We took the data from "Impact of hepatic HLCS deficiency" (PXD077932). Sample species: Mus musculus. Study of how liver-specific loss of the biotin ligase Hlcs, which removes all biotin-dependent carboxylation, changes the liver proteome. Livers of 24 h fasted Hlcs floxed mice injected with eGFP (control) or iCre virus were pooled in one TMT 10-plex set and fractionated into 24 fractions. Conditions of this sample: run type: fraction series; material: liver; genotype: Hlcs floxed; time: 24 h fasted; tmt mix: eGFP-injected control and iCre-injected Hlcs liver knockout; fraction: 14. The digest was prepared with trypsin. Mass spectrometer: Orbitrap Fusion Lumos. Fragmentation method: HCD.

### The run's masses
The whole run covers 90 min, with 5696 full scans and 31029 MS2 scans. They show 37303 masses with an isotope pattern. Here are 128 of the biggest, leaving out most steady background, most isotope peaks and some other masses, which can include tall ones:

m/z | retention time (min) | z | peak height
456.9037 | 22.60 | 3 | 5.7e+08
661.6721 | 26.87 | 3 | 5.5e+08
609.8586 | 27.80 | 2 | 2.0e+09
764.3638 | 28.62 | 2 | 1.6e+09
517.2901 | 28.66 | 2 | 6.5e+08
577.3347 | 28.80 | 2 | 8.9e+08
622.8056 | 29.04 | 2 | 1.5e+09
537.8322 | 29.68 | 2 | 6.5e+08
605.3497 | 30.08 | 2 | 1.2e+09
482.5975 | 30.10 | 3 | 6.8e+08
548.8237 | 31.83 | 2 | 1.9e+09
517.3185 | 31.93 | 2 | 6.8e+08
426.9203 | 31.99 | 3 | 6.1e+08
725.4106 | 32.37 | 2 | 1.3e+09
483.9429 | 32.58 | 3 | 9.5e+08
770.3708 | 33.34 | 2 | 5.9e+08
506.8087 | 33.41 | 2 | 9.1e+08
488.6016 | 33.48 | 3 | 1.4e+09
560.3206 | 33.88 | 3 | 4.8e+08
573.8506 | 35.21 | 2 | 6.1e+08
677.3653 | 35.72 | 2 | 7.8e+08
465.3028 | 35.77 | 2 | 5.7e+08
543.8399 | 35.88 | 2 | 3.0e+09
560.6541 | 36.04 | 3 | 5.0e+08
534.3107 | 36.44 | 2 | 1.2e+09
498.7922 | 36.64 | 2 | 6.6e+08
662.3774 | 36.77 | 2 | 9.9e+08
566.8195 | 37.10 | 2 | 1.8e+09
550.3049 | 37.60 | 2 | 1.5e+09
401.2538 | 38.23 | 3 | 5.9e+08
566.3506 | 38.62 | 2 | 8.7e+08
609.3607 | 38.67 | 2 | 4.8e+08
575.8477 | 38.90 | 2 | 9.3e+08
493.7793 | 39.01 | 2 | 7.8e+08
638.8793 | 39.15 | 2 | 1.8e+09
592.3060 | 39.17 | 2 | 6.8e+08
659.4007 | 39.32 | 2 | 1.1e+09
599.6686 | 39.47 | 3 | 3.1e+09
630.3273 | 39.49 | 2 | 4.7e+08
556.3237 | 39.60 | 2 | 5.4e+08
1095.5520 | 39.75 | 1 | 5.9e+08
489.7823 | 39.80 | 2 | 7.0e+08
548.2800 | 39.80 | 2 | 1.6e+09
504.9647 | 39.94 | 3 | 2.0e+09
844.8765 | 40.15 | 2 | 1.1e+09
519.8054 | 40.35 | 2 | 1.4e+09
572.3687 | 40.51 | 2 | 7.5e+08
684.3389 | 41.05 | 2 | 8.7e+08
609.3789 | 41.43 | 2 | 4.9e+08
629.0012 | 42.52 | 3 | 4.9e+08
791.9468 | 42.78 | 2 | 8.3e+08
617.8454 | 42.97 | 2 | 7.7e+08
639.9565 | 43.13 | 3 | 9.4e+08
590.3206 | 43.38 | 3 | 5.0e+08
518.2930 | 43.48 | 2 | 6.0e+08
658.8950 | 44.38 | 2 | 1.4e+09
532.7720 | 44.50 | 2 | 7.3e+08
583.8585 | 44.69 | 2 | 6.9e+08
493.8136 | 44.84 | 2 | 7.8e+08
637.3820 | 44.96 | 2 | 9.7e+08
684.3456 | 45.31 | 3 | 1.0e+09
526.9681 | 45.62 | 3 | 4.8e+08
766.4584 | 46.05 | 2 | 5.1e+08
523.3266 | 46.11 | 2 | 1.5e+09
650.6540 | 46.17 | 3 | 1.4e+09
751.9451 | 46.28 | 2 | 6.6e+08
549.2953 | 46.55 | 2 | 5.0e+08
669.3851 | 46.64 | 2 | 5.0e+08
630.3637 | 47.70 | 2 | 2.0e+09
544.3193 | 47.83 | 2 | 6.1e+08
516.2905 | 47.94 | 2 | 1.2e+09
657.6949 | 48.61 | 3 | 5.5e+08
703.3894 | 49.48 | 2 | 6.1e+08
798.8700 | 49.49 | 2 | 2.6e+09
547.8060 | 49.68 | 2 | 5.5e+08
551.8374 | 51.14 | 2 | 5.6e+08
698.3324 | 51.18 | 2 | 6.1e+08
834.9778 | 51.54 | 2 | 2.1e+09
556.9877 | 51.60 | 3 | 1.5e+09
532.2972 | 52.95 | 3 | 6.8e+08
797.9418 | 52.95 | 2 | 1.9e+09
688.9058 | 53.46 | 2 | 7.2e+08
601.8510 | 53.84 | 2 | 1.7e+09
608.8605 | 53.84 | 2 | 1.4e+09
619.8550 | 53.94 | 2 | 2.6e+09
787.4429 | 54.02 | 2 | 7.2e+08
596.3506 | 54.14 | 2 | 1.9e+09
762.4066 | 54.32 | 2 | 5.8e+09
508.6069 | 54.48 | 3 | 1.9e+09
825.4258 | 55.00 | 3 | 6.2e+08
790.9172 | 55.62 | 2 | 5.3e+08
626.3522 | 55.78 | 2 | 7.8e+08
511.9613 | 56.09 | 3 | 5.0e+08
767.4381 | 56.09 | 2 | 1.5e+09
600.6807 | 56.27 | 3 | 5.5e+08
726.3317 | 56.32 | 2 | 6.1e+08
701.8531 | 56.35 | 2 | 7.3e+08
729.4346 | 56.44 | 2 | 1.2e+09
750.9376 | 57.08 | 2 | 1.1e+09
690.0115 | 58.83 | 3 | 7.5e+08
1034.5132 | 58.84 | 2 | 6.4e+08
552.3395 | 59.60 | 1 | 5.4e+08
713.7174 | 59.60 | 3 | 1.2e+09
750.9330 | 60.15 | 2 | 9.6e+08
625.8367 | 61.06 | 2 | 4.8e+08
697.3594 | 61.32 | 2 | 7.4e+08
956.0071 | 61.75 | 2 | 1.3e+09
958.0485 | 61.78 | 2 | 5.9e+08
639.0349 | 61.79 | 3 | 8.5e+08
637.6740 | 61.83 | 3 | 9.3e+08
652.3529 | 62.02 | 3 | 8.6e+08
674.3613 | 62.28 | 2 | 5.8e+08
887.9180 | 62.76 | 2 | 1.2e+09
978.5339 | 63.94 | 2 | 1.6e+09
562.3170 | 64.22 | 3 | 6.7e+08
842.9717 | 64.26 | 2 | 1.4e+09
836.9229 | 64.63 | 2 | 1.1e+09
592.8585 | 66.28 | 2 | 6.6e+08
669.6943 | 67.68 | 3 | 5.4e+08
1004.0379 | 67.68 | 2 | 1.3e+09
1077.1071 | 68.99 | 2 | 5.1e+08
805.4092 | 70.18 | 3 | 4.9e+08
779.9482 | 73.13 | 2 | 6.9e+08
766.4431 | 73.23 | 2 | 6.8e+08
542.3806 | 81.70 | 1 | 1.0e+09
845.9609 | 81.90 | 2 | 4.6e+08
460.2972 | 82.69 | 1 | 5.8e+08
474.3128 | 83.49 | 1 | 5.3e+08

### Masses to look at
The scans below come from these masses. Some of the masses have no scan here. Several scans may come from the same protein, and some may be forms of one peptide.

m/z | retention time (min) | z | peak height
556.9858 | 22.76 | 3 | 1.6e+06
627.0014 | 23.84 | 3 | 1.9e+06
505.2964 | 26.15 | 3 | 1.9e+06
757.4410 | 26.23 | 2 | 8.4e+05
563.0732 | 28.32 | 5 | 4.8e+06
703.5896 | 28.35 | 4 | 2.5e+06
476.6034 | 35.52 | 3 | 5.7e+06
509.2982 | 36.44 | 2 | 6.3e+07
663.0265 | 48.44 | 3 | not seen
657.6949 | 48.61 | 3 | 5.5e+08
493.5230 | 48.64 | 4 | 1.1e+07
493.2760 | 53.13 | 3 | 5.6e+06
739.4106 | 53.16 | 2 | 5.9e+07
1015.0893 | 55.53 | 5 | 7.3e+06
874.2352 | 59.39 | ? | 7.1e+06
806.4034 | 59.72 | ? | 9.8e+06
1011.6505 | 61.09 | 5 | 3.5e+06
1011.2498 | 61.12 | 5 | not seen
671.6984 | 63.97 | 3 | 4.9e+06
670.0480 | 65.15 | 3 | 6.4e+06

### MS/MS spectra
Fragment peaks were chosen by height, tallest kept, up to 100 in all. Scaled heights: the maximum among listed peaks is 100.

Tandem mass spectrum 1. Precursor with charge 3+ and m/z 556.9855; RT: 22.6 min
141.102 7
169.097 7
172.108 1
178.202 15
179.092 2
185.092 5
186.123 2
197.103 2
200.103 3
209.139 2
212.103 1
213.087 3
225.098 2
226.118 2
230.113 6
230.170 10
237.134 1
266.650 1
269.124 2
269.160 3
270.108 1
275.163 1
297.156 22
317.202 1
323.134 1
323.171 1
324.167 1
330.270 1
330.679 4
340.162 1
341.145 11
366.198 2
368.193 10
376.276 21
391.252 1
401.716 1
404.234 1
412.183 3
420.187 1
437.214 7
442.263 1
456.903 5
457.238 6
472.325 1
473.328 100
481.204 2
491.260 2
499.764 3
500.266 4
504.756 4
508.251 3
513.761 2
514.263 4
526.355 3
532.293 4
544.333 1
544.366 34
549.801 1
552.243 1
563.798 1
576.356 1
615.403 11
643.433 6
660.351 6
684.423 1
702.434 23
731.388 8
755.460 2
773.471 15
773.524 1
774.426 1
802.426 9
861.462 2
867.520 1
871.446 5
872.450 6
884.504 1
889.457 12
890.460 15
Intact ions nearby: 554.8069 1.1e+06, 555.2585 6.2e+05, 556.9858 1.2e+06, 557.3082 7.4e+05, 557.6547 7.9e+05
Matched peaks: y1 = 376.28, y2 = 473.33, y3 = 544.37, y4 = 643.43, y6 = 867.52, b1 = 317.20, b2 = 404.23, b3 = 532.29, b4 = 660.35, b5 = 731.39, b6 = 802.43, b7 = 889.46, b8²⁺ = 513.76, y3-H2O = 526.36, b7-H2O = 871.45, b8-H2O²⁺ = 504.76, a6 = 774.43, a7 = 861.46, internal AP-CO = 141.10, internal AP = 169.10, internal QA-CO = 172.11, internal SH-CO = 197.10, internal QA = 200.10, internal HV-CO = 209.14, internal AAS-H2O = 212.10, internal SH = 225.10, internal AAS = 230.11, internal HV = 237.13, internal SHV = 324.17, whole tag = 230.17
Peptide: (+229.16)-SSQQAASHVAPK(+229.16) 99%
From: Ceruloplasmin (Cp, Q61147)

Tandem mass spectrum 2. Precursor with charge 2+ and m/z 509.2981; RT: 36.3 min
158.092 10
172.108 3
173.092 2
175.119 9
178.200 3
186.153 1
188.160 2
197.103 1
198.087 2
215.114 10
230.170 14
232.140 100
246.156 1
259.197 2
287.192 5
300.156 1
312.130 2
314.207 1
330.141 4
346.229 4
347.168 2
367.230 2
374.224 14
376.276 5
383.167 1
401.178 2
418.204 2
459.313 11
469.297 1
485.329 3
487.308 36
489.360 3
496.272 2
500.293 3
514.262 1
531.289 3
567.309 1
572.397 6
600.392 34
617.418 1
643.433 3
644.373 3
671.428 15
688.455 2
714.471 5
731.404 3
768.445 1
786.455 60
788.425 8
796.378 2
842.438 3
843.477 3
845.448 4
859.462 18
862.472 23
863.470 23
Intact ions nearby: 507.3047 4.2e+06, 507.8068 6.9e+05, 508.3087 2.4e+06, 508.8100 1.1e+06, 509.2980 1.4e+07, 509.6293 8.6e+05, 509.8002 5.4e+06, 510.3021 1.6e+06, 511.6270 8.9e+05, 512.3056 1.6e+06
Matched peaks: y1 = 175.12, y2 = 232.14, y3 = 347.17, y4 = 418.20, y5 = 531.29, y6 = 644.37, y7 = 731.40, b1 = 287.19, b2 = 374.22, b3 = 487.31, b4 = 600.39, b5 = 671.43, b6 = 786.46, b7 = 843.48, y1-NH3 = 158.09, y2-NH3 = 215.11, y3-NH3 = 330.14, y4-NH3 = 401.18, y5-NH3 = 514.26, b3-H2O = 469.30, b6-H2O = 768.45, a1 = 259.20, a2 = 346.23, a3 = 459.31, a4 = 572.40, a5 = 643.43, prec-H2O²⁺ = 500.29, internal LAD = 300.16, internal SLL = 314.21, whole tag = 230.17
Peptide: (+229.16)-GSLLADGR 99%
From: Ceruloplasmin (Cp, Q61147)

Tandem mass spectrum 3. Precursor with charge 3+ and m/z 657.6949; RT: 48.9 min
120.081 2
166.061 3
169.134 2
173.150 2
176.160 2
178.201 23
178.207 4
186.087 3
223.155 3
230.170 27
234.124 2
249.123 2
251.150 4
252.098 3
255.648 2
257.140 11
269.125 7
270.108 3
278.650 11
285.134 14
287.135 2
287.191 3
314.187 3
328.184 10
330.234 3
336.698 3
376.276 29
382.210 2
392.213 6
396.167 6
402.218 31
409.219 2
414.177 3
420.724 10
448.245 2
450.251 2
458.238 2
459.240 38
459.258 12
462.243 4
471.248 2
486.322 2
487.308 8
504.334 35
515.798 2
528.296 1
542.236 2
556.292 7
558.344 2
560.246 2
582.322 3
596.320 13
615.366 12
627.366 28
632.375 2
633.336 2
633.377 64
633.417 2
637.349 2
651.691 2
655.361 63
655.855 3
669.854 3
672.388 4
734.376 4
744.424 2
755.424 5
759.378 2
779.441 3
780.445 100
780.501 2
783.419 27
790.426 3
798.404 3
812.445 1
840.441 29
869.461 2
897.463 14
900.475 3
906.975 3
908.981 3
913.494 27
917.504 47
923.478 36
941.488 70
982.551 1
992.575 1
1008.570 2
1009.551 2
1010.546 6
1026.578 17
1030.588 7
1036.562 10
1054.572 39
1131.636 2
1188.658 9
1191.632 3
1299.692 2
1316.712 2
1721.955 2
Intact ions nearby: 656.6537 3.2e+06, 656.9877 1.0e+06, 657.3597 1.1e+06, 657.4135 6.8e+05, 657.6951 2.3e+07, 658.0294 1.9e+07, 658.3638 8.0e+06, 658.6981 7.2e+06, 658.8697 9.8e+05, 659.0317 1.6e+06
Matched peaks: y1 = 376.28, y2 = 504.33, y3 = 633.38, y4 = 780.45, y5 = 917.50, y5²⁺ = 459.26, y6 = 1030.59, y6²⁺ = 515.80, y7 = 1131.64, y8 = 1188.66, y9 = 1316.71, b1 = 287.19, b2 = 402.22, b3 = 459.24, b4 = 556.29, b5 = 655.36, b6 = 783.42, b7 = 840.44, b8 = 941.49, b9 = 1054.57, b10 = 1191.63, b10²⁺ = 596.32, b11²⁺ = 669.85, b12²⁺ = 734.38, b13²⁺ = 798.40, y2-H2O = 486.32, y2-NH3 = 487.31, y3-H2O = 615.37, y4-NH3²⁺ = 382.21, y5-NH3 = 900.48, y5-H2O²⁺ = 450.25, y9-NH3 = 1299.69, b5-H2O = 637.35, b8-H2O = 923.48, b9-H2O = 1036.56, a4 = 528.30, a5 = 627.37, a6 = 755.42, a7 = 812.45, a8 = 913.49, a9 = 1026.58, prec-H2O³⁺ = 651.69, internal QG = 186.09, internal IH-CO = 223.16, internal IH = 251.15, internal HF-CO = 257.14, internal QGT-H2O = 269.13, internal DGP = 270.11, internal HF = 285.13, internal QGT = 287.14, internal HFE-H2O = 396.17, internal GTIH = 409.22, internal HFE = 414.18, internal HFEQ = 542.24, immonium F = 120.08, whole tag = 230.17
Peptide: (+229.16)-GDGPVQGTIHFEQK(+229.16) 99%
From: Superoxide dismutase [Cu-Zn] (Sod1, P08228)

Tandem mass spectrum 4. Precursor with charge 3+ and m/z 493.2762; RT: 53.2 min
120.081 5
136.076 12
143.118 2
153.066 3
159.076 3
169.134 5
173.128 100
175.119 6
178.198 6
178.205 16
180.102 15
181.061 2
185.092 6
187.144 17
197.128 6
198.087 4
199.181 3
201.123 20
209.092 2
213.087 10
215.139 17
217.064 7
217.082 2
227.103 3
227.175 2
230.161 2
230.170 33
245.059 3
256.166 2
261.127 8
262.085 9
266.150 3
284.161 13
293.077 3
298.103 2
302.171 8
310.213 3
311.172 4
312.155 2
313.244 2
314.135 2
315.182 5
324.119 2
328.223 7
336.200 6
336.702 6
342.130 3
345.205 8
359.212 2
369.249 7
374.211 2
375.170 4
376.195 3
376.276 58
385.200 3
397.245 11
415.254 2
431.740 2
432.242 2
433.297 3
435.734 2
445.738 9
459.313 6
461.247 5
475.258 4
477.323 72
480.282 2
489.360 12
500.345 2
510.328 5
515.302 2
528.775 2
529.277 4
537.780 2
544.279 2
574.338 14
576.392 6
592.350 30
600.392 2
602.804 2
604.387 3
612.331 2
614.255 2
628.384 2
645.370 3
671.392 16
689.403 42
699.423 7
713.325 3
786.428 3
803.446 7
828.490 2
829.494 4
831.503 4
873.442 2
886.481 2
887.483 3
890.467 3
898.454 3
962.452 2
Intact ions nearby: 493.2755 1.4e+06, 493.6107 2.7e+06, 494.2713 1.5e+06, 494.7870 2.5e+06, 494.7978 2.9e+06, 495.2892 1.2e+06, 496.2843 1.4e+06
Matched peaks: y1 = 376.28, y2 = 477.32, y3 = 592.35, y4 = 689.40, y4²⁺ = 345.21, y5 = 803.45, b2 = 201.12, b3 = 302.17, b4 = 415.25, y2-H2O = 459.31, y2-H2O²⁺ = 230.16, y3-H2O = 574.34, y4-H2O = 671.39, y4-H2O²⁺ = 336.20, y6-CH4SO = 886.48, b3-H2O = 284.16, b4-H2O = 397.25, b5-H2O = 510.33, a2 = 173.13, internal PD-CO = 185.09, internal LT-CO = 187.14, internal LT-H2O = 197.13, internal LL-CO = 199.18, internal PD = 213.09, internal LT = 215.14, internal DT = 217.08, internal LL = 227.18, internal LM(+15.99) = 261.13, internal M(+15.99)N = 262.09, internal LTL-H2O = 310.21, internal PDT = 314.14, internal LTL = 328.22, internal LLM(+15.99) = 374.21, internal LM(+15.99)N = 375.17, internal TLLM(+15.99) = 475.26, whole tag = 230.17
Peptide: SLTLLM(+15.99)NPDTK(+229.16) 99%
From: Ceruloplasmin (Cp, Q61147)

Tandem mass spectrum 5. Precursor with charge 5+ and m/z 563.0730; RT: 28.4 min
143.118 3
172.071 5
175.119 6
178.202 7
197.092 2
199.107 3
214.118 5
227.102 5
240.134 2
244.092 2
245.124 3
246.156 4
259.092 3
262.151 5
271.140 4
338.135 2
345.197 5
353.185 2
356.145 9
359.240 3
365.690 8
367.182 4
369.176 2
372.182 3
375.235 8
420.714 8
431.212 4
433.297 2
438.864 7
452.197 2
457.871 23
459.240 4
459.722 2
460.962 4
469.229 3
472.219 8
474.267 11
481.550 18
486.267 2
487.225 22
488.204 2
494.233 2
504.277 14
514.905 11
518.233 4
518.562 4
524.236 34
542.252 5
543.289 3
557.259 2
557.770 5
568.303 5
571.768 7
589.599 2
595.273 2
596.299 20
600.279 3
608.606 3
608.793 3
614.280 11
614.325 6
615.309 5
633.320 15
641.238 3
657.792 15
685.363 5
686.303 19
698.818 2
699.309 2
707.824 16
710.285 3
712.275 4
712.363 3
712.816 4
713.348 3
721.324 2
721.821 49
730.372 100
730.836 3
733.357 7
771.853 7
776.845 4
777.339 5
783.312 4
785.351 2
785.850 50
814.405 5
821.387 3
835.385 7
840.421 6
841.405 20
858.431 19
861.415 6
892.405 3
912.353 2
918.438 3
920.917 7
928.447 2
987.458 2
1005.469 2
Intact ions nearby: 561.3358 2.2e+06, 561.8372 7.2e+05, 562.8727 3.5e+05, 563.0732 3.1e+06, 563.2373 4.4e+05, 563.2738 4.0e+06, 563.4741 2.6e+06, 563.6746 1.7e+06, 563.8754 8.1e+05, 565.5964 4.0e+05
Matched peaks: y1 = 175.12, y2 = 262.15, y3 = 375.24, y4 = 504.28, y5 = 633.32, y6 = 730.37, y6²⁺ = 365.69, y7 = 858.43, y8²⁺ = 486.27, y12²⁺ = 685.36, b1 = 345.20, b2 = 459.24, b3 = 596.30, b4 = 733.36, b4²⁺ = 367.18, b4³⁺ = 245.12, b5 = 861.42, b5²⁺ = 431.21, b6 = 918.44, b6²⁺ = 459.72, b7 = 1005.47, b8²⁺ = 571.77, b9²⁺ = 600.28, b10²⁺ = 657.79, b10³⁺ = 438.86, b11²⁺ = 686.30, b11³⁺ = 457.87, b12²⁺ = 721.82, b12³⁺ = 481.55, b13²⁺ = 785.85, b13³⁺ = 524.24, b14²⁺ = 835.39, b14³⁺ = 557.26, b15²⁺ = 892.41, b15³⁺ = 595.27, b16²⁺ = 920.92, b16³⁺ = 614.28, y5-H2O = 615.31, y6-H2O = 712.36, y6-NH3 = 713.35, y7-H2O = 840.42, y7-NH3 = 841.41, y7-H2O²⁺ = 420.71, b7-H2O = 987.46, b7-H2O²⁺ = 494.23, b12-H2O²⁺ = 712.82, b13-H2O²⁺ = 776.85, b13-NH3²⁺ = 777.34, a3 = 568.30, internal NG = 172.07, internal PE-CO = 199.11, internal VN = 214.12, internal PE = 227.10, internal DGA = 244.09, internal EE = 259.09, internal VNG = 271.14, internal PEE-H2O = 338.14, internal PEE = 356.15, internal PEEI = 469.23
Peptide: (+229.16)-DNHHQGSHGDGAQVNGIQPEEISR 99%
From: General vesicular transport factor p115 (Uso1, Q9Z1Z0)

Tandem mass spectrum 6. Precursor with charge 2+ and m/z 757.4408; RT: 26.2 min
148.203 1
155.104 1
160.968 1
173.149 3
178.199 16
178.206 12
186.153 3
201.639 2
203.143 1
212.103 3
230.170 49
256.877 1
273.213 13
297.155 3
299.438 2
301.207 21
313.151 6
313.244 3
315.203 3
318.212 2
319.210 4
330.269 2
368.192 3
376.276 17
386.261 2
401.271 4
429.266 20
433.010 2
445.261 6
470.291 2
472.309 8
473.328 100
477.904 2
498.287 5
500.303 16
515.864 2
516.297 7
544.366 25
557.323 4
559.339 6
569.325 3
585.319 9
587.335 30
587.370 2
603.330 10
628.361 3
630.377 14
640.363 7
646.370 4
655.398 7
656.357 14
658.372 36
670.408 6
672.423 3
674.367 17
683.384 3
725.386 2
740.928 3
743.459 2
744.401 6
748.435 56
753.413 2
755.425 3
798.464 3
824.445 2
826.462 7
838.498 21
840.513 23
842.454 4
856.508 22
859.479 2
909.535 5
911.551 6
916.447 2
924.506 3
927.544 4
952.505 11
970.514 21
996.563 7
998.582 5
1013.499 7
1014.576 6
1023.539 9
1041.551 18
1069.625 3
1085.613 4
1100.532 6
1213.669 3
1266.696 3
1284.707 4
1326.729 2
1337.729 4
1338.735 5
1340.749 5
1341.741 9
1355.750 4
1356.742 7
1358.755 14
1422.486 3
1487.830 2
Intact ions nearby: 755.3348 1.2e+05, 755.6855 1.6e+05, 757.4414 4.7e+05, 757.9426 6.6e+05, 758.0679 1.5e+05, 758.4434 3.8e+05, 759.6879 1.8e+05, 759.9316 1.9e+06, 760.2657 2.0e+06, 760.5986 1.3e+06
Matched peaks: y1 = 376.28, y2 = 473.33, y3 = 544.37, y4 = 672.42, y5 = 743.46, y6 = 856.51, y7 = 927.54, y8 = 1014.58, y9 = 1085.61, y10 = 1213.67, b1 = 301.21, b2 = 429.27, b3 = 500.30, b4 = 587.34, b5 = 658.37, b7 = 842.45, b8 = 970.51, b9 = 1041.55, y4-NH3 = 655.40, y8-H2O = 996.56, b4-H2O = 569.33, b5-H2O = 640.36, b6-H2O = 753.41, b7-H2O = 824.45, b8-H2O = 952.51, b9-H2O = 1023.54, a1 = 273.21, a2 = 401.27, a3 = 472.31, a4 = 559.34, a5 = 630.38, prec-H2O²⁺ = 748.44, internal QAP = 297.16, internal P(+15.99)AQ = 313.15, internal AQAP = 368.19, whole tag = 230.17
Peptide: (+229.16)-AQASAP(+15.99)AQAPK(+229.16) 75%
From: Large ribosomal subunit protein eL29 (Rpl29, P47915), if the peptide is right

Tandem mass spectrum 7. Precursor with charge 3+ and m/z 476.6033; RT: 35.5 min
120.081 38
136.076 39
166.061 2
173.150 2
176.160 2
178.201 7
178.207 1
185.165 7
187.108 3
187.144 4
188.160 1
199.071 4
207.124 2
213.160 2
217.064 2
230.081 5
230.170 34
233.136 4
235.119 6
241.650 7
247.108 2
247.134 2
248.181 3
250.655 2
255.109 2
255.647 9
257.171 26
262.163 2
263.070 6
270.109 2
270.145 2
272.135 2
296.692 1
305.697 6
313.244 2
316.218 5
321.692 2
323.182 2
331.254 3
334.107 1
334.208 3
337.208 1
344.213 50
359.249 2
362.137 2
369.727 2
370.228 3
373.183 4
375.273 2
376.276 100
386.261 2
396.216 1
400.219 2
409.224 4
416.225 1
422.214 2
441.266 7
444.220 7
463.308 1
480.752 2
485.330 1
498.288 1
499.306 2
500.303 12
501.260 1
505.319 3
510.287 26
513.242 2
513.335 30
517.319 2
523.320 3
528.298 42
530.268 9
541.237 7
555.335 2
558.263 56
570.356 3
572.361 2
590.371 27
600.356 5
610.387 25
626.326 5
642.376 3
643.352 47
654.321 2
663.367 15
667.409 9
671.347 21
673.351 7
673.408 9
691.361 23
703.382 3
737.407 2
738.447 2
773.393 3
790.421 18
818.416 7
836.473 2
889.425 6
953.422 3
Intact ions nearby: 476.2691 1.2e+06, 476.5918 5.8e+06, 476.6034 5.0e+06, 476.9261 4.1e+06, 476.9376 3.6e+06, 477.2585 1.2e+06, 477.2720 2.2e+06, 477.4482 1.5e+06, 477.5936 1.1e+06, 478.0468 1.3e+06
Matched peaks: y1 = 376.28, y2 = 513.34, y2²⁺ = 257.17, y3 = 610.39, y3²⁺ = 305.70, b2 = 272.14, b3 = 373.18, b4 = 444.22, b5 = 558.26, b6 = 671.35, b7 = 818.42, y1-NH3 = 359.25, b2-NH3 = 255.11, b5-NH3 = 541.24, b6-NH3 = 654.32, a4 = 416.23, a5 = 530.27, a6 = 643.35, a7 = 790.42, internal TANL = 400.22, immonium F = 120.08, whole tag = 230.17
Peptide: RDTANLFPHK(+229.16) 99%
From: Ceruloplasmin (Cp, Q61147)

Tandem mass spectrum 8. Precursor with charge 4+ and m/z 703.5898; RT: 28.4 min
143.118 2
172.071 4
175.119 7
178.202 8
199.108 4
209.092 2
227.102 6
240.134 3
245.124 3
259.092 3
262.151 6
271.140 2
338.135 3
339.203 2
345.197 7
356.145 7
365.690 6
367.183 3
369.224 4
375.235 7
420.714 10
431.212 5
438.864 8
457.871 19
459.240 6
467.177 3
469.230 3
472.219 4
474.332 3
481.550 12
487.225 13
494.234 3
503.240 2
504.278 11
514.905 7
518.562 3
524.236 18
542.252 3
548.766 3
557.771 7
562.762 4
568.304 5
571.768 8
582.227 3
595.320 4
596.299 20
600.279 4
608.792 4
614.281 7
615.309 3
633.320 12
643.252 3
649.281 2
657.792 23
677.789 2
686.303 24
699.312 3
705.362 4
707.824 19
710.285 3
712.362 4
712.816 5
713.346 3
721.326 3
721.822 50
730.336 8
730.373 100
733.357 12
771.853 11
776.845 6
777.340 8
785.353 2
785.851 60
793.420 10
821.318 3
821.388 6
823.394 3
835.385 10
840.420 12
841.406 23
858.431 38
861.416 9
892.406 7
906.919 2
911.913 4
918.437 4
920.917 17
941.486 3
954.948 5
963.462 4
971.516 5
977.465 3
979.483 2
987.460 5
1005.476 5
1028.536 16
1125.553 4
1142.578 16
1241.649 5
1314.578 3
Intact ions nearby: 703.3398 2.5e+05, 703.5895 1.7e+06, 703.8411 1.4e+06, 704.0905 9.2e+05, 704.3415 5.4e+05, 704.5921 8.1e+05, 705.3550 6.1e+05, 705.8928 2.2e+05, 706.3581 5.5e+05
The same neutral mass as scan 5, at another charge and at about the same time. Shared peaks include scan 5's y1, y2, y3, y4, y5, y6, y6²⁺ and y7.
Matched peaks: y1 = 175.12, y2 = 262.15, y3 = 375.24, y4 = 504.28, y5 = 633.32, y6 = 730.37, y6²⁺ = 365.69, y7 = 858.43, y8 = 971.52, y9 = 1028.54, y10 = 1142.58, y11 = 1241.65, b1 = 345.20, b2 = 459.24, b3 = 596.30, b4 = 733.36, b4²⁺ = 367.18, b4³⁺ = 245.12, b5 = 861.42, b5²⁺ = 431.21, b6 = 918.44, b7 = 1005.48, b7²⁺ = 503.24, b8²⁺ = 571.77, b9²⁺ = 600.28, b10 = 1314.58, b10²⁺ = 657.79, b10³⁺ = 438.86, b11²⁺ = 686.30, b11³⁺ = 457.87, b12²⁺ = 721.82, b12³⁺ = 481.55, b13²⁺ = 785.85, b13³⁺ = 524.24, b14²⁺ = 835.39, b15²⁺ = 892.41, b16²⁺ = 920.92, b16³⁺ = 614.28, b17²⁺ = 977.47, y5-H2O = 615.31, y6-H2O = 712.36, y6-NH3 = 713.35, y7-H2O = 840.42, y7-NH3 = 841.41, y7-H2O²⁺ = 420.71, y10-NH3 = 1125.55, b7-H2O = 987.46, b7-H2O²⁺ = 494.23, b8-H2O²⁺ = 562.76, b10-NH3²⁺ = 649.28, b11-NH3²⁺ = 677.79, b12-H2O²⁺ = 712.82, b13-H2O²⁺ = 776.85, b13-NH3²⁺ = 777.34, b16-H2O²⁺ = 911.91, a3 = 568.30, a4 = 705.36, internal NG = 172.07, internal PE-CO = 199.11, internal PE-H2O = 209.09, internal PE = 227.10, internal EE = 259.09, internal VNG = 271.14, internal PEE-H2O = 338.14, internal IQP = 339.20, internal PEE = 356.15, internal PEEI = 469.23
Peptide: (+229.16)-DNHHQGSHGDGAQVNGIQPEEISR 99%
From: General vesicular transport factor p115 (Uso1, Q9Z1Z0)

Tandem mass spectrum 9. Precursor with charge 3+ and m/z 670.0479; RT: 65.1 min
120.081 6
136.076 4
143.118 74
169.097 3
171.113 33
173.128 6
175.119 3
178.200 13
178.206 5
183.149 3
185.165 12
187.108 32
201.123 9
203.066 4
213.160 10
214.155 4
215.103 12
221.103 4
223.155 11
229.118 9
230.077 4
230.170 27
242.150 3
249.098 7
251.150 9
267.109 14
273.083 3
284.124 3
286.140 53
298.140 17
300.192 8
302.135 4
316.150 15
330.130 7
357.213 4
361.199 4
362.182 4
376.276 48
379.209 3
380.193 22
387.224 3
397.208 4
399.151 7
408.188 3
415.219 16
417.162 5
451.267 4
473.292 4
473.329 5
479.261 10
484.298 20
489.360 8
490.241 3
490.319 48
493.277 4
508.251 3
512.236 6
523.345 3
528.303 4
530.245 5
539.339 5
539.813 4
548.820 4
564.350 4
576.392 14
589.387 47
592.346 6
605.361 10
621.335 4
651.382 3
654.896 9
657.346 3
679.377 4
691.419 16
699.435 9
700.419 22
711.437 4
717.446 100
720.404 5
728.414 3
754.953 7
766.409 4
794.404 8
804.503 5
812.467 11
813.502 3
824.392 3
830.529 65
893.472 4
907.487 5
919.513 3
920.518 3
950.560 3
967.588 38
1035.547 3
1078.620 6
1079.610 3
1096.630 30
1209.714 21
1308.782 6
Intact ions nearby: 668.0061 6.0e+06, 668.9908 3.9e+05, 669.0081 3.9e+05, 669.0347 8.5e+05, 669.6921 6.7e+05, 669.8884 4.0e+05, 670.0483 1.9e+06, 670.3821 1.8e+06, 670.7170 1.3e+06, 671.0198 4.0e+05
Matched peaks: y1 = 376.28, y2 = 490.32, y3 = 589.39, y4 = 717.45, y5 = 830.53, y6 = 967.59, y6²⁺ = 484.30, y7 = 1096.63, y7²⁺ = 548.82, y8 = 1209.71, y8²⁺ = 605.36, y9 = 1308.78, y9²⁺ = 654.90, y10²⁺ = 711.44, y11²⁺ = 754.95, y12²⁺ = 812.47, y14²⁺ = 919.51, b2 = 171.11, b3 = 286.14, y2-NH3 = 473.29, y4-H2O = 699.44, y4-NH3 = 700.42, y5-NH3 = 813.50, y6-NH3 = 950.56, y7-H2O = 1078.62, y7-NH3 = 1079.61, y7-H2O²⁺ = 539.81, a2 = 143.12, internal SL-CO = 173.13, internal LV-CO = 185.17, internal DV-CO = 187.11, internal SL = 201.12, internal DS = 203.07, internal LV = 213.16, internal IQ-CO = 214.16, internal DV = 215.10, internal HI-CO = 223.16, internal LD = 229.12, internal IQ = 242.15, internal EH-H2O = 249.10, internal HI = 251.15, internal EH = 267.11, internal VDS-H2O = 284.12, internal DSL-H2O = 298.14, internal SLV = 300.19, internal VDS = 302.14, internal DSL = 316.15, internal DVD = 330.13, internal IEH-H2O = 362.18, internal HIQ = 379.21, internal IEH = 380.19, internal VDSL = 415.22, internal DVDS = 417.16, internal VIEH = 479.26, internal IEHI = 493.28, internal EHIQ = 508.25, whole tag = 230.17
Peptide: GLDVDSLVIEHIQVNK(+229.16) 99%
From: Large ribosomal subunit protein uL22 (Rpl17, Q9CPR4)

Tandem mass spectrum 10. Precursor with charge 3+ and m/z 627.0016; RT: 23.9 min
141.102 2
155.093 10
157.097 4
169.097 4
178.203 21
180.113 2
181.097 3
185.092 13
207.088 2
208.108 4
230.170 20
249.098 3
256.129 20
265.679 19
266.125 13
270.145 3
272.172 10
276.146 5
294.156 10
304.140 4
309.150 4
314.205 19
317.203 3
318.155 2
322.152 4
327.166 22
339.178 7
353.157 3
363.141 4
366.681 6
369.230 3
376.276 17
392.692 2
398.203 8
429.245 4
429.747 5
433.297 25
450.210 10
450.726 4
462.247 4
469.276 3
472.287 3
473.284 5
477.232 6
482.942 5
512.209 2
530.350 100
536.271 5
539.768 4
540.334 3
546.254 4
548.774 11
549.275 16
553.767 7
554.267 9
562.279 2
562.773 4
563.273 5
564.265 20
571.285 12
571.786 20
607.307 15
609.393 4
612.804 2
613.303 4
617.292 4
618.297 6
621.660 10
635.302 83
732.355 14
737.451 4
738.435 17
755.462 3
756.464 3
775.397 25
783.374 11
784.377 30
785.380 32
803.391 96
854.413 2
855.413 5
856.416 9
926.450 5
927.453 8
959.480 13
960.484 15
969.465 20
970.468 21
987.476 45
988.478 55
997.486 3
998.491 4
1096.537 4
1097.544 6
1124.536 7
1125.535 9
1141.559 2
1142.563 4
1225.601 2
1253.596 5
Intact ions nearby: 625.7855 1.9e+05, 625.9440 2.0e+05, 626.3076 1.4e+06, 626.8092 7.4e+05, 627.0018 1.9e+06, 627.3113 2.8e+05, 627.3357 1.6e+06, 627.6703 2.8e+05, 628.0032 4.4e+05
Matched peaks: y1 = 376.28, y2 = 433.30, y3 = 530.35, y3²⁺ = 265.68, y4²⁺ = 314.21, y5 = 755.46, b1 = 317.20, b2 = 477.23, b3 = 564.27, b4 = 635.30, b5 = 732.36, b6 = 803.39, b8 = 987.48, b9 = 1124.54, b9²⁺ = 562.77, y4-H2O = 609.39, y5-NH3 = 738.44, b3-H2O = 546.25, b4-H2O = 617.29, b6-H2O = 785.38, b8-H2O = 969.47, b9-H2O²⁺ = 553.77, a3 = 536.27, a4 = 607.31, a6 = 775.40, a8 = 959.48, a9 = 1096.54, internal AP-CO = 141.10, internal PS-CO = 157.10, internal AP = 169.10, internal PS = 185.09, internal SAP = 256.13, internal HQ = 266.13, internal PSH-H2O = 304.14, internal PSH = 322.15, internal SAPA = 327.17, internal SHQ = 353.16, internal PSHQ = 450.21, internal PAPSHQ = 618.30, whole tag = 230.17, b9-H2O²⁺ 13C = 554.27, a8 13C = 960.48, b8-H2O 13C = 970.47, b8 13C = 988.48, b9 13C = 1125.54
Peptide: (+229.16)-SC(+57.02)SAPAPSHQPPGK(+229.16) 99%
From: Properdin (Cfp, P11680)

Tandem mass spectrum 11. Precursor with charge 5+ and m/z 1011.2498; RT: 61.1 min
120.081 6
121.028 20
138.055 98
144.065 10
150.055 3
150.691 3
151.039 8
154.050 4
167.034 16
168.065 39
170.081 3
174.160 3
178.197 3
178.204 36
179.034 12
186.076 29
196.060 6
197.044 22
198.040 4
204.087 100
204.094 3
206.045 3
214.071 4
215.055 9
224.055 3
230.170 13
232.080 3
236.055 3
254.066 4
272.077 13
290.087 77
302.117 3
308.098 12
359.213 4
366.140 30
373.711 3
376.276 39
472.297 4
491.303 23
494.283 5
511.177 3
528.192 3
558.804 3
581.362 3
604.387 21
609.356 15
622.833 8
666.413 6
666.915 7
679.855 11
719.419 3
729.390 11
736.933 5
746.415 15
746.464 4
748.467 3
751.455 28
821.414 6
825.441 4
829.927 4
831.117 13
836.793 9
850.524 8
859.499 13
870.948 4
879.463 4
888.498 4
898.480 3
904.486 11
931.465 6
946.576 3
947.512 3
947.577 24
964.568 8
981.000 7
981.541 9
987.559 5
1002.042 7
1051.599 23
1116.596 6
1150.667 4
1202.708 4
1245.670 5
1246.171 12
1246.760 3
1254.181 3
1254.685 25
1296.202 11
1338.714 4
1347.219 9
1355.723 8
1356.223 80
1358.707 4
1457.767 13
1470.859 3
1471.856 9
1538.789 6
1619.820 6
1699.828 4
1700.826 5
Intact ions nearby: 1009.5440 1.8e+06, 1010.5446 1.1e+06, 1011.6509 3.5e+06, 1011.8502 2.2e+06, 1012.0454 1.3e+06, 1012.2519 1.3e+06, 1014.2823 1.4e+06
Matched peaks: y1 = 376.28, y2 = 491.30, y3 = 604.39, y4 = 751.46, y5 = 850.52, y6 = 964.57, y7 = 1051.60, y8 = 1150.67, y12²⁺ = 825.44, b1 = 359.21, b2 = 472.30, b3 = 609.36, b4 = 746.42, b4²⁺ = 373.71, b5 = 859.50, b6 = 987.56, b6²⁺ = 494.28, b7 = 1116.60, b7²⁺ = 558.80, b8²⁺ = 622.83, b9 = 1358.71, b9²⁺ = 679.86, b10 = 1457.77, b10²⁺ = 729.39, b12²⁺ = 829.93, b13²⁺ = 879.46, b12-NH3²⁺ = 821.41, b13-NH3²⁺ = 870.95, a3 = 581.36, ox HexNAc fragment = 138.06, ox HexNAc fragment = 144.07, ox HexNAc-2H2O = 168.07, ox HexNAc-H2O = 186.08, ox HexNAc = 204.09, ox NeuGc-H2O = 290.09, ox NeuGc = 308.10, ox HexHexNAc = 366.14, ox Hex2HexNAc = 528.19, Y0³⁺ = 836.79, Y1³⁺ = 904.49, Y0²⁺ = 1254.69, Y1²⁺ = 1356.22, Y3²⁺ = 1538.79, Y4²⁺ = 1619.82, immonium F = 120.08, whole tag = 230.17
Peptide: (+229.16)-ELHHLQEQN(+2543.85)VSNVFLDK(+229.16) 90%
From: Ceruloplasmin (Cp, Q61147)

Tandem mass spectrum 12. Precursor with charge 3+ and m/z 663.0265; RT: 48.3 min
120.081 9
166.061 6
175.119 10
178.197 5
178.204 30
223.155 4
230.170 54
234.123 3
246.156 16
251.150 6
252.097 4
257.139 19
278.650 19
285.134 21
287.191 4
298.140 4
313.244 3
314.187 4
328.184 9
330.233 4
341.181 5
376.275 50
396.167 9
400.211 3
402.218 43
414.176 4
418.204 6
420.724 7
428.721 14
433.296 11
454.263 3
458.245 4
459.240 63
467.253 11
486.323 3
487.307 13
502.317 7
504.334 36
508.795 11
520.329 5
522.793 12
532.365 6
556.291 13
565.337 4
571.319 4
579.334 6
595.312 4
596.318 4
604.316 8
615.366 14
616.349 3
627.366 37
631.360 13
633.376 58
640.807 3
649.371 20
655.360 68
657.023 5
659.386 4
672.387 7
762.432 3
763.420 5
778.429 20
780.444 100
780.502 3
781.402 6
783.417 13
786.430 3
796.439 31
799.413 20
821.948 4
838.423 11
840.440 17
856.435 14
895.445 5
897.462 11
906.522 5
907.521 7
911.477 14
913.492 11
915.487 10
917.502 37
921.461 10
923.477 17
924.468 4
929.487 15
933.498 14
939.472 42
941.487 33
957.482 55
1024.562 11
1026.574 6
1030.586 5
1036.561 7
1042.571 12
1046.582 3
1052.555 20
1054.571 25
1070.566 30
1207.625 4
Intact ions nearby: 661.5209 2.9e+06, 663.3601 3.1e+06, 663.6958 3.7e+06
Against scan 3, the neutral mass is about 15.99 Da heavier. The peaks in common include scan 3's b6, b7, b8, b9, y1, y2, y3 and y4. Moved by the same mass, divided by the ion's charge: that scan's b10 to 1207.63, b10²⁺ to 604.32, y5 to 933.50, y5²⁺ to 467.25, y6 to 1046.58.
Matched peaks: y1 = 376.28, y2 = 504.33, y3 = 633.38, y4 = 780.44, y5 = 933.50, y5²⁺ = 467.25, y6 = 1046.58, b1 = 287.19, b2 = 402.22, b3 = 459.24, b4 = 556.29, b5 = 655.36, b6 = 783.42, b7 = 840.44, b8 = 941.49, b9 = 1054.57, b10 = 1207.63, b10²⁺ = 604.32, y2-H2O = 486.32, y2-NH3 = 487.31, y3-H2O = 615.37, y3-NH3 = 616.35, y4-H2O = 762.43, y4-NH3 = 763.42, y5-H2O = 915.49, y5-H2O²⁺ = 458.25, b8-H2O = 923.48, b8-NH3 = 924.47, b9-H2O = 1036.56, b10-H2O²⁺ = 595.31, a5 = 627.37, a8 = 913.49, a9 = 1026.57, prec-H2O³⁺ = 657.02, immonium F = 120.08, whole tag = 230.17
Peptide: (+229.16)-GDGPVQGTIH(+15.99)FEQK(+229.16) 90%
From: Superoxide dismutase [Cu-Zn] (Sod1, P08228)

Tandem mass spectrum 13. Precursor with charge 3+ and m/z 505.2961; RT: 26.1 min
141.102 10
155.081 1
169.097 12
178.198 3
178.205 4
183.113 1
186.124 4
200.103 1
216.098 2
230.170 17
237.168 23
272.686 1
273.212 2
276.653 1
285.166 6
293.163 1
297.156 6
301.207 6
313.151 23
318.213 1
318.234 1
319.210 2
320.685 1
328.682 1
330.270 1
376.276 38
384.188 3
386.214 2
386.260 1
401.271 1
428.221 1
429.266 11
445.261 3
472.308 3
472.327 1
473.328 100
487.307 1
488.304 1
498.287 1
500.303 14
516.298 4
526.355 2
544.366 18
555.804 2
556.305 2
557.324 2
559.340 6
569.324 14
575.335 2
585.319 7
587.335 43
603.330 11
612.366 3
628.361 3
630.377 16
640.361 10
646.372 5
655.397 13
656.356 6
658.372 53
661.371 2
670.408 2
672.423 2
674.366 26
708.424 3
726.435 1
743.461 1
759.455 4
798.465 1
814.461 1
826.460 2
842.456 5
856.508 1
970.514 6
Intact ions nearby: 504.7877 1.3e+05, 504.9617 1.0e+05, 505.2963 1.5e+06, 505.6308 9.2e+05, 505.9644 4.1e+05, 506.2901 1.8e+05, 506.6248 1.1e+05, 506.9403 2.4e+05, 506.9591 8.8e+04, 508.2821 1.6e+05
Matched peaks: y1 = 376.28, y2 = 473.33, y2²⁺ = 237.17, y3 = 544.37, y3²⁺ = 272.69, y4 = 672.42, y5 = 743.46, y6 = 856.51, b1 = 301.21, b2 = 429.27, b3 = 500.30, b4 = 587.34, b5 = 658.37, b7 = 842.46, b8 = 970.51, y3-H2O = 526.36, y4-NH3 = 655.40, y5-NH3 = 726.44, b4-H2O = 569.32, b5-H2O = 640.36, a1 = 273.21, a2 = 401.27, a3 = 472.31, a4 = 559.34, a5 = 630.38, a7 = 814.46, internal AP-CO = 141.10, internal AP = 169.10, internal QA = 200.10, internal QAP = 297.16, internal P(+15.99)AQ = 313.15, internal AP(+15.99)AQ = 384.19, whole tag = 230.17
Peptide: (+229.16)-AQASAP(+15.99)AQAPK(+229.16) 75%
From: Large ribosomal subunit protein eL29 (Rpl29, P47915), if the peptide is right

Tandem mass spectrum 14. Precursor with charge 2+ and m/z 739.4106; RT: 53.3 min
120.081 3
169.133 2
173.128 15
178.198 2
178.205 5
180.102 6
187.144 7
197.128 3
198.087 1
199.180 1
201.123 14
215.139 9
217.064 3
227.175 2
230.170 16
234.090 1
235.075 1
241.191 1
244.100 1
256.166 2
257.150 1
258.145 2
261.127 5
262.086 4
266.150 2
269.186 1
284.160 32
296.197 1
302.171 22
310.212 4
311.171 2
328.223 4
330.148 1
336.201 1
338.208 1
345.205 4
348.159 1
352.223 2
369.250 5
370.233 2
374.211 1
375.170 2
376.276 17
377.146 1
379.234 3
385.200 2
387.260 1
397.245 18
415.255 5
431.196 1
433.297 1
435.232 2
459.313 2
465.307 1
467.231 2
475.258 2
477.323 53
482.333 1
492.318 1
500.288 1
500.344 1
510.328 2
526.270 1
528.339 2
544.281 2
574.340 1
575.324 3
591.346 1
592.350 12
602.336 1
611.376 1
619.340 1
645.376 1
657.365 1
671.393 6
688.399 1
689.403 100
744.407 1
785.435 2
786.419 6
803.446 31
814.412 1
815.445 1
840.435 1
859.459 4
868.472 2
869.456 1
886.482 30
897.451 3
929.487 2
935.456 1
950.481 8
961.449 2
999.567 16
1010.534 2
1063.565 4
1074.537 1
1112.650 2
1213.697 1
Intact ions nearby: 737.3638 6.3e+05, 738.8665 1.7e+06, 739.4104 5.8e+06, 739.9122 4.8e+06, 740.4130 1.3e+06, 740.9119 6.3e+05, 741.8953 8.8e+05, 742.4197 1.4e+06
Same neutral mass as scan 4, in a different charge state and at about the same time. The peaks in common include that scan's b2, b3, b4, y1, y2, y3, y4 and y5.
Matched peaks: y1 = 376.28, y2 = 477.32, y3 = 592.35, y4 = 689.40, y5 = 803.45, y6 = 950.48, y7 = 1063.57, b2 = 201.12, b3 = 302.17, b4 = 415.26, b5 = 528.34, y2-H2O = 459.31, y3-H2O = 574.34, y3-NH3 = 575.32, y4-H2O = 671.39, y5-H2O = 785.44, y5-NH3 = 786.42, y6-CH4SO = 886.48, y6-NH3²⁺ = 467.23, y7-CH4SO = 999.57, y8-CH4SO = 1112.65, y9-CH4SO = 1213.70, b3-H2O = 284.16, b4-H2O = 397.25, b5-H2O = 510.33, b6-CH4SO = 611.38, b6-H2O = 657.37, a2 = 173.13, a4 = 387.26, a5 = 500.34, internal LT-CO = 187.14, internal LT-H2O = 197.13, internal LL-CO = 199.18, internal LT = 215.14, internal LL = 227.18, internal M(+15.99)N-CO = 234.09, internal LM(+15.99) = 261.13, internal M(+15.99)N = 262.09, internal LTL-H2O = 310.21, internal LTL = 328.22, internal LLM(+15.99) = 374.21, internal LM(+15.99)N = 375.17, internal TLLM(+15.99) = 475.26, whole tag = 230.17
Peptide: SLTLLM(+15.99)NPDTK(+229.16) 99%
From: Ceruloplasmin (Cp, Q61147)

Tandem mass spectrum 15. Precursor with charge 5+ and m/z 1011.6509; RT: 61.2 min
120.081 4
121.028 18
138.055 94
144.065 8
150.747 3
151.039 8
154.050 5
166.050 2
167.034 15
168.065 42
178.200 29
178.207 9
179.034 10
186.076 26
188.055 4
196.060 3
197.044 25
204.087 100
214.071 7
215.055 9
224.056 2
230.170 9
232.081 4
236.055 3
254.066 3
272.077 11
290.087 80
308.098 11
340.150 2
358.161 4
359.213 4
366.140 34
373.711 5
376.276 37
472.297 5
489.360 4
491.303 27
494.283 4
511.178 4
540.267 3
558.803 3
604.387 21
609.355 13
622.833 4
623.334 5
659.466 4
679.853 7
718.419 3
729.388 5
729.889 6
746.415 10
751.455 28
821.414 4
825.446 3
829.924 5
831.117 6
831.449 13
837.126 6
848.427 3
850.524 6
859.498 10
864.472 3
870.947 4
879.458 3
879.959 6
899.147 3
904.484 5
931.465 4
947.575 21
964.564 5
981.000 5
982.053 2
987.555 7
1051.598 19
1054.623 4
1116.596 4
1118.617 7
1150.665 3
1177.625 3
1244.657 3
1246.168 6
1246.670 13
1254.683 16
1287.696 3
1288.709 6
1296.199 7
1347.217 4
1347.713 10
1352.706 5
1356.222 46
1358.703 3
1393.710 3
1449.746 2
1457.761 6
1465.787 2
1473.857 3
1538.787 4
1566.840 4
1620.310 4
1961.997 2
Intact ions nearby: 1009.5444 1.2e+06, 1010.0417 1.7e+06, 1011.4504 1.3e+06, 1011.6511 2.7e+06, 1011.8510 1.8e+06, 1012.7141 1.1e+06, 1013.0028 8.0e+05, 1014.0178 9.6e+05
Matched peaks: y1 = 376.28, y2 = 491.30, y3 = 604.39, y4 = 751.46, y5 = 850.52, y6 = 964.56, y7 = 1051.60, y8 = 1150.67, b1 = 359.21, b2 = 472.30, b3 = 609.36, b4 = 746.42, b4²⁺ = 373.71, b5 = 859.50, b6 = 987.56, b6²⁺ = 494.28, b7 = 1116.60, b7²⁺ = 558.80, b8 = 1244.66, b8²⁺ = 622.83, b9 = 1358.70, b9²⁺ = 679.85, b10 = 1457.76, b10²⁺ = 729.39, b12²⁺ = 829.92, b13²⁺ = 879.46, b12-NH3²⁺ = 821.41, b13-NH3²⁺ = 870.95, a4 = 718.42, ox HexNAc fragment = 138.06, ox HexNAc fragment = 144.07, ox HexNAc-2H2O = 168.07, ox HexNAc-H2O = 186.08, ox HexNAc = 204.09, ox NeuGc-H2O = 290.09, ox NeuGc = 308.10, ox HexHexNAc = 366.14, Y1³⁺ = 904.48, Y0²⁺ = 1254.68, Y1²⁺ = 1356.22, Y3²⁺ = 1538.79, immonium F = 120.08, whole tag = 230.17, b8²⁺ 13C = 623.33, b10²⁺ 13C = 729.89, b13²⁺ 13C = 879.96
Peptide: (+229.16)-ELHHLQEQN(+2543.85)VSNVFLDK(+229.16) via the M+2 peak 90%
From: Ceruloplasmin (Cp, Q61147)

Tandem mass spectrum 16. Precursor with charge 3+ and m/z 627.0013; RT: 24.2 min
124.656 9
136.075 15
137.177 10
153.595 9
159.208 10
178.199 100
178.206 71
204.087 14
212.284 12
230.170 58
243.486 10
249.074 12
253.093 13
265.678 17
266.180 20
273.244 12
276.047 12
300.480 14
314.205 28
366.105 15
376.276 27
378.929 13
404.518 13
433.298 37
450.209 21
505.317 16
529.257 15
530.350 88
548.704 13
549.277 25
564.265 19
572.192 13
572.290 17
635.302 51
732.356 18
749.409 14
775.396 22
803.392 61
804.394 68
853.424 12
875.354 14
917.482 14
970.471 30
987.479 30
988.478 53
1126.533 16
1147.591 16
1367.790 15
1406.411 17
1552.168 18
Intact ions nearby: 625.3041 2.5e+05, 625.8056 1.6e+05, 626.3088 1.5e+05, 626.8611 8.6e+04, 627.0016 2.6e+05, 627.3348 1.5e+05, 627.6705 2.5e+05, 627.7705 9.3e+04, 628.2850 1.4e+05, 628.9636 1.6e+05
Same precursor as scan 10 and at about the same time. The peaks in common include that scan's b5, b6, b8, y1, y2, y3, y3²⁺ and y4²⁺.
Matched peaks: y1 = 376.28, y2 = 433.30, y3 = 530.35, y3²⁺ = 265.68, y4²⁺ = 314.21, b3 = 564.27, b4 = 635.30, b5 = 732.36, b6 = 803.39, b8 = 987.48, a6 = 775.40, internal PSHQ = 450.21, whole tag = 230.17
Peptide: (+229.16)-SC(+57.02)SAPAPSHQPPGK(+229.16) 99%
From: Properdin (Cfp, P11680)

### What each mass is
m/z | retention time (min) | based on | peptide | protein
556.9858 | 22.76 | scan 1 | (+229.16)-SSQQAASHVAPK(+229.16) | Cp
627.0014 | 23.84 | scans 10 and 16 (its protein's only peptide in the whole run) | (+229.16)-SC(+57.02)SAPAPSHQPPGK(+229.16) | Cfp (rests on one peptide)
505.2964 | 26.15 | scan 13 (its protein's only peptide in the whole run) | (+229.16)-AQASAP(+15.99)AQAPK(+229.16) (uncertain) | Rpl29, if the peptide is right (rests on one peptide)
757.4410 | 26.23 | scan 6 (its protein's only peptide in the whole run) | (+229.16)-AQASAP(+15.99)AQAPK(+229.16) (uncertain) | Rpl29, if the peptide is right (rests on one peptide)
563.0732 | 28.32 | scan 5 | (+229.16)-DNHHQGSHGDGAQVNGIQPEEISR | Uso1
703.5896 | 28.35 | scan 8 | (+229.16)-DNHHQGSHGDGAQVNGIQPEEISR | Uso1
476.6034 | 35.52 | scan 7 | RDTANLFPHK(+229.16) | Cp
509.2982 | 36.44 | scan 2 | (+229.16)-GSLLADGR | Cp
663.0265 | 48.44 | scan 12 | (+229.16)-GDGPVQGTIH(+15.99)FEQK(+229.16) | Sod1
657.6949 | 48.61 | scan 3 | (+229.16)-GDGPVQGTIHFEQK(+229.16) | Sod1
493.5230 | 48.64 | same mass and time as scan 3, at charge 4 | (+229.16)-GDGPVQGTIHFEQK(+229.16) | Sod1
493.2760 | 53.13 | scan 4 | SLTLLM(+15.99)NPDTK(+229.16) | Cp
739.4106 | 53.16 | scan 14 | SLTLLM(+15.99)NPDTK(+229.16) | Cp
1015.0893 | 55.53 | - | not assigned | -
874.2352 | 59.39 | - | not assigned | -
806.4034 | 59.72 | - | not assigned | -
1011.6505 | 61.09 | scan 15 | (+229.16)-ELHHLQEQN(+2543.85)VSNVFLDK(+229.16) via the M+2 peak | Cp
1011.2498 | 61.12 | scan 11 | (+229.16)-ELHHLQEQN(+2543.85)VSNVFLDK(+229.16) | Cp
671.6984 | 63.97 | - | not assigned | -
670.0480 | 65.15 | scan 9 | GLDVDSLVIEHIQVNK(+229.16) | Rpl17

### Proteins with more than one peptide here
- Scans 1, 2, 4, 7, 11, 14 and 15: 5 peptides of Ceruloplasmin (Cp, Q61147). These scans cover residues 496-507, 558-565, 667-687 and 749-765 of its 1061 residues.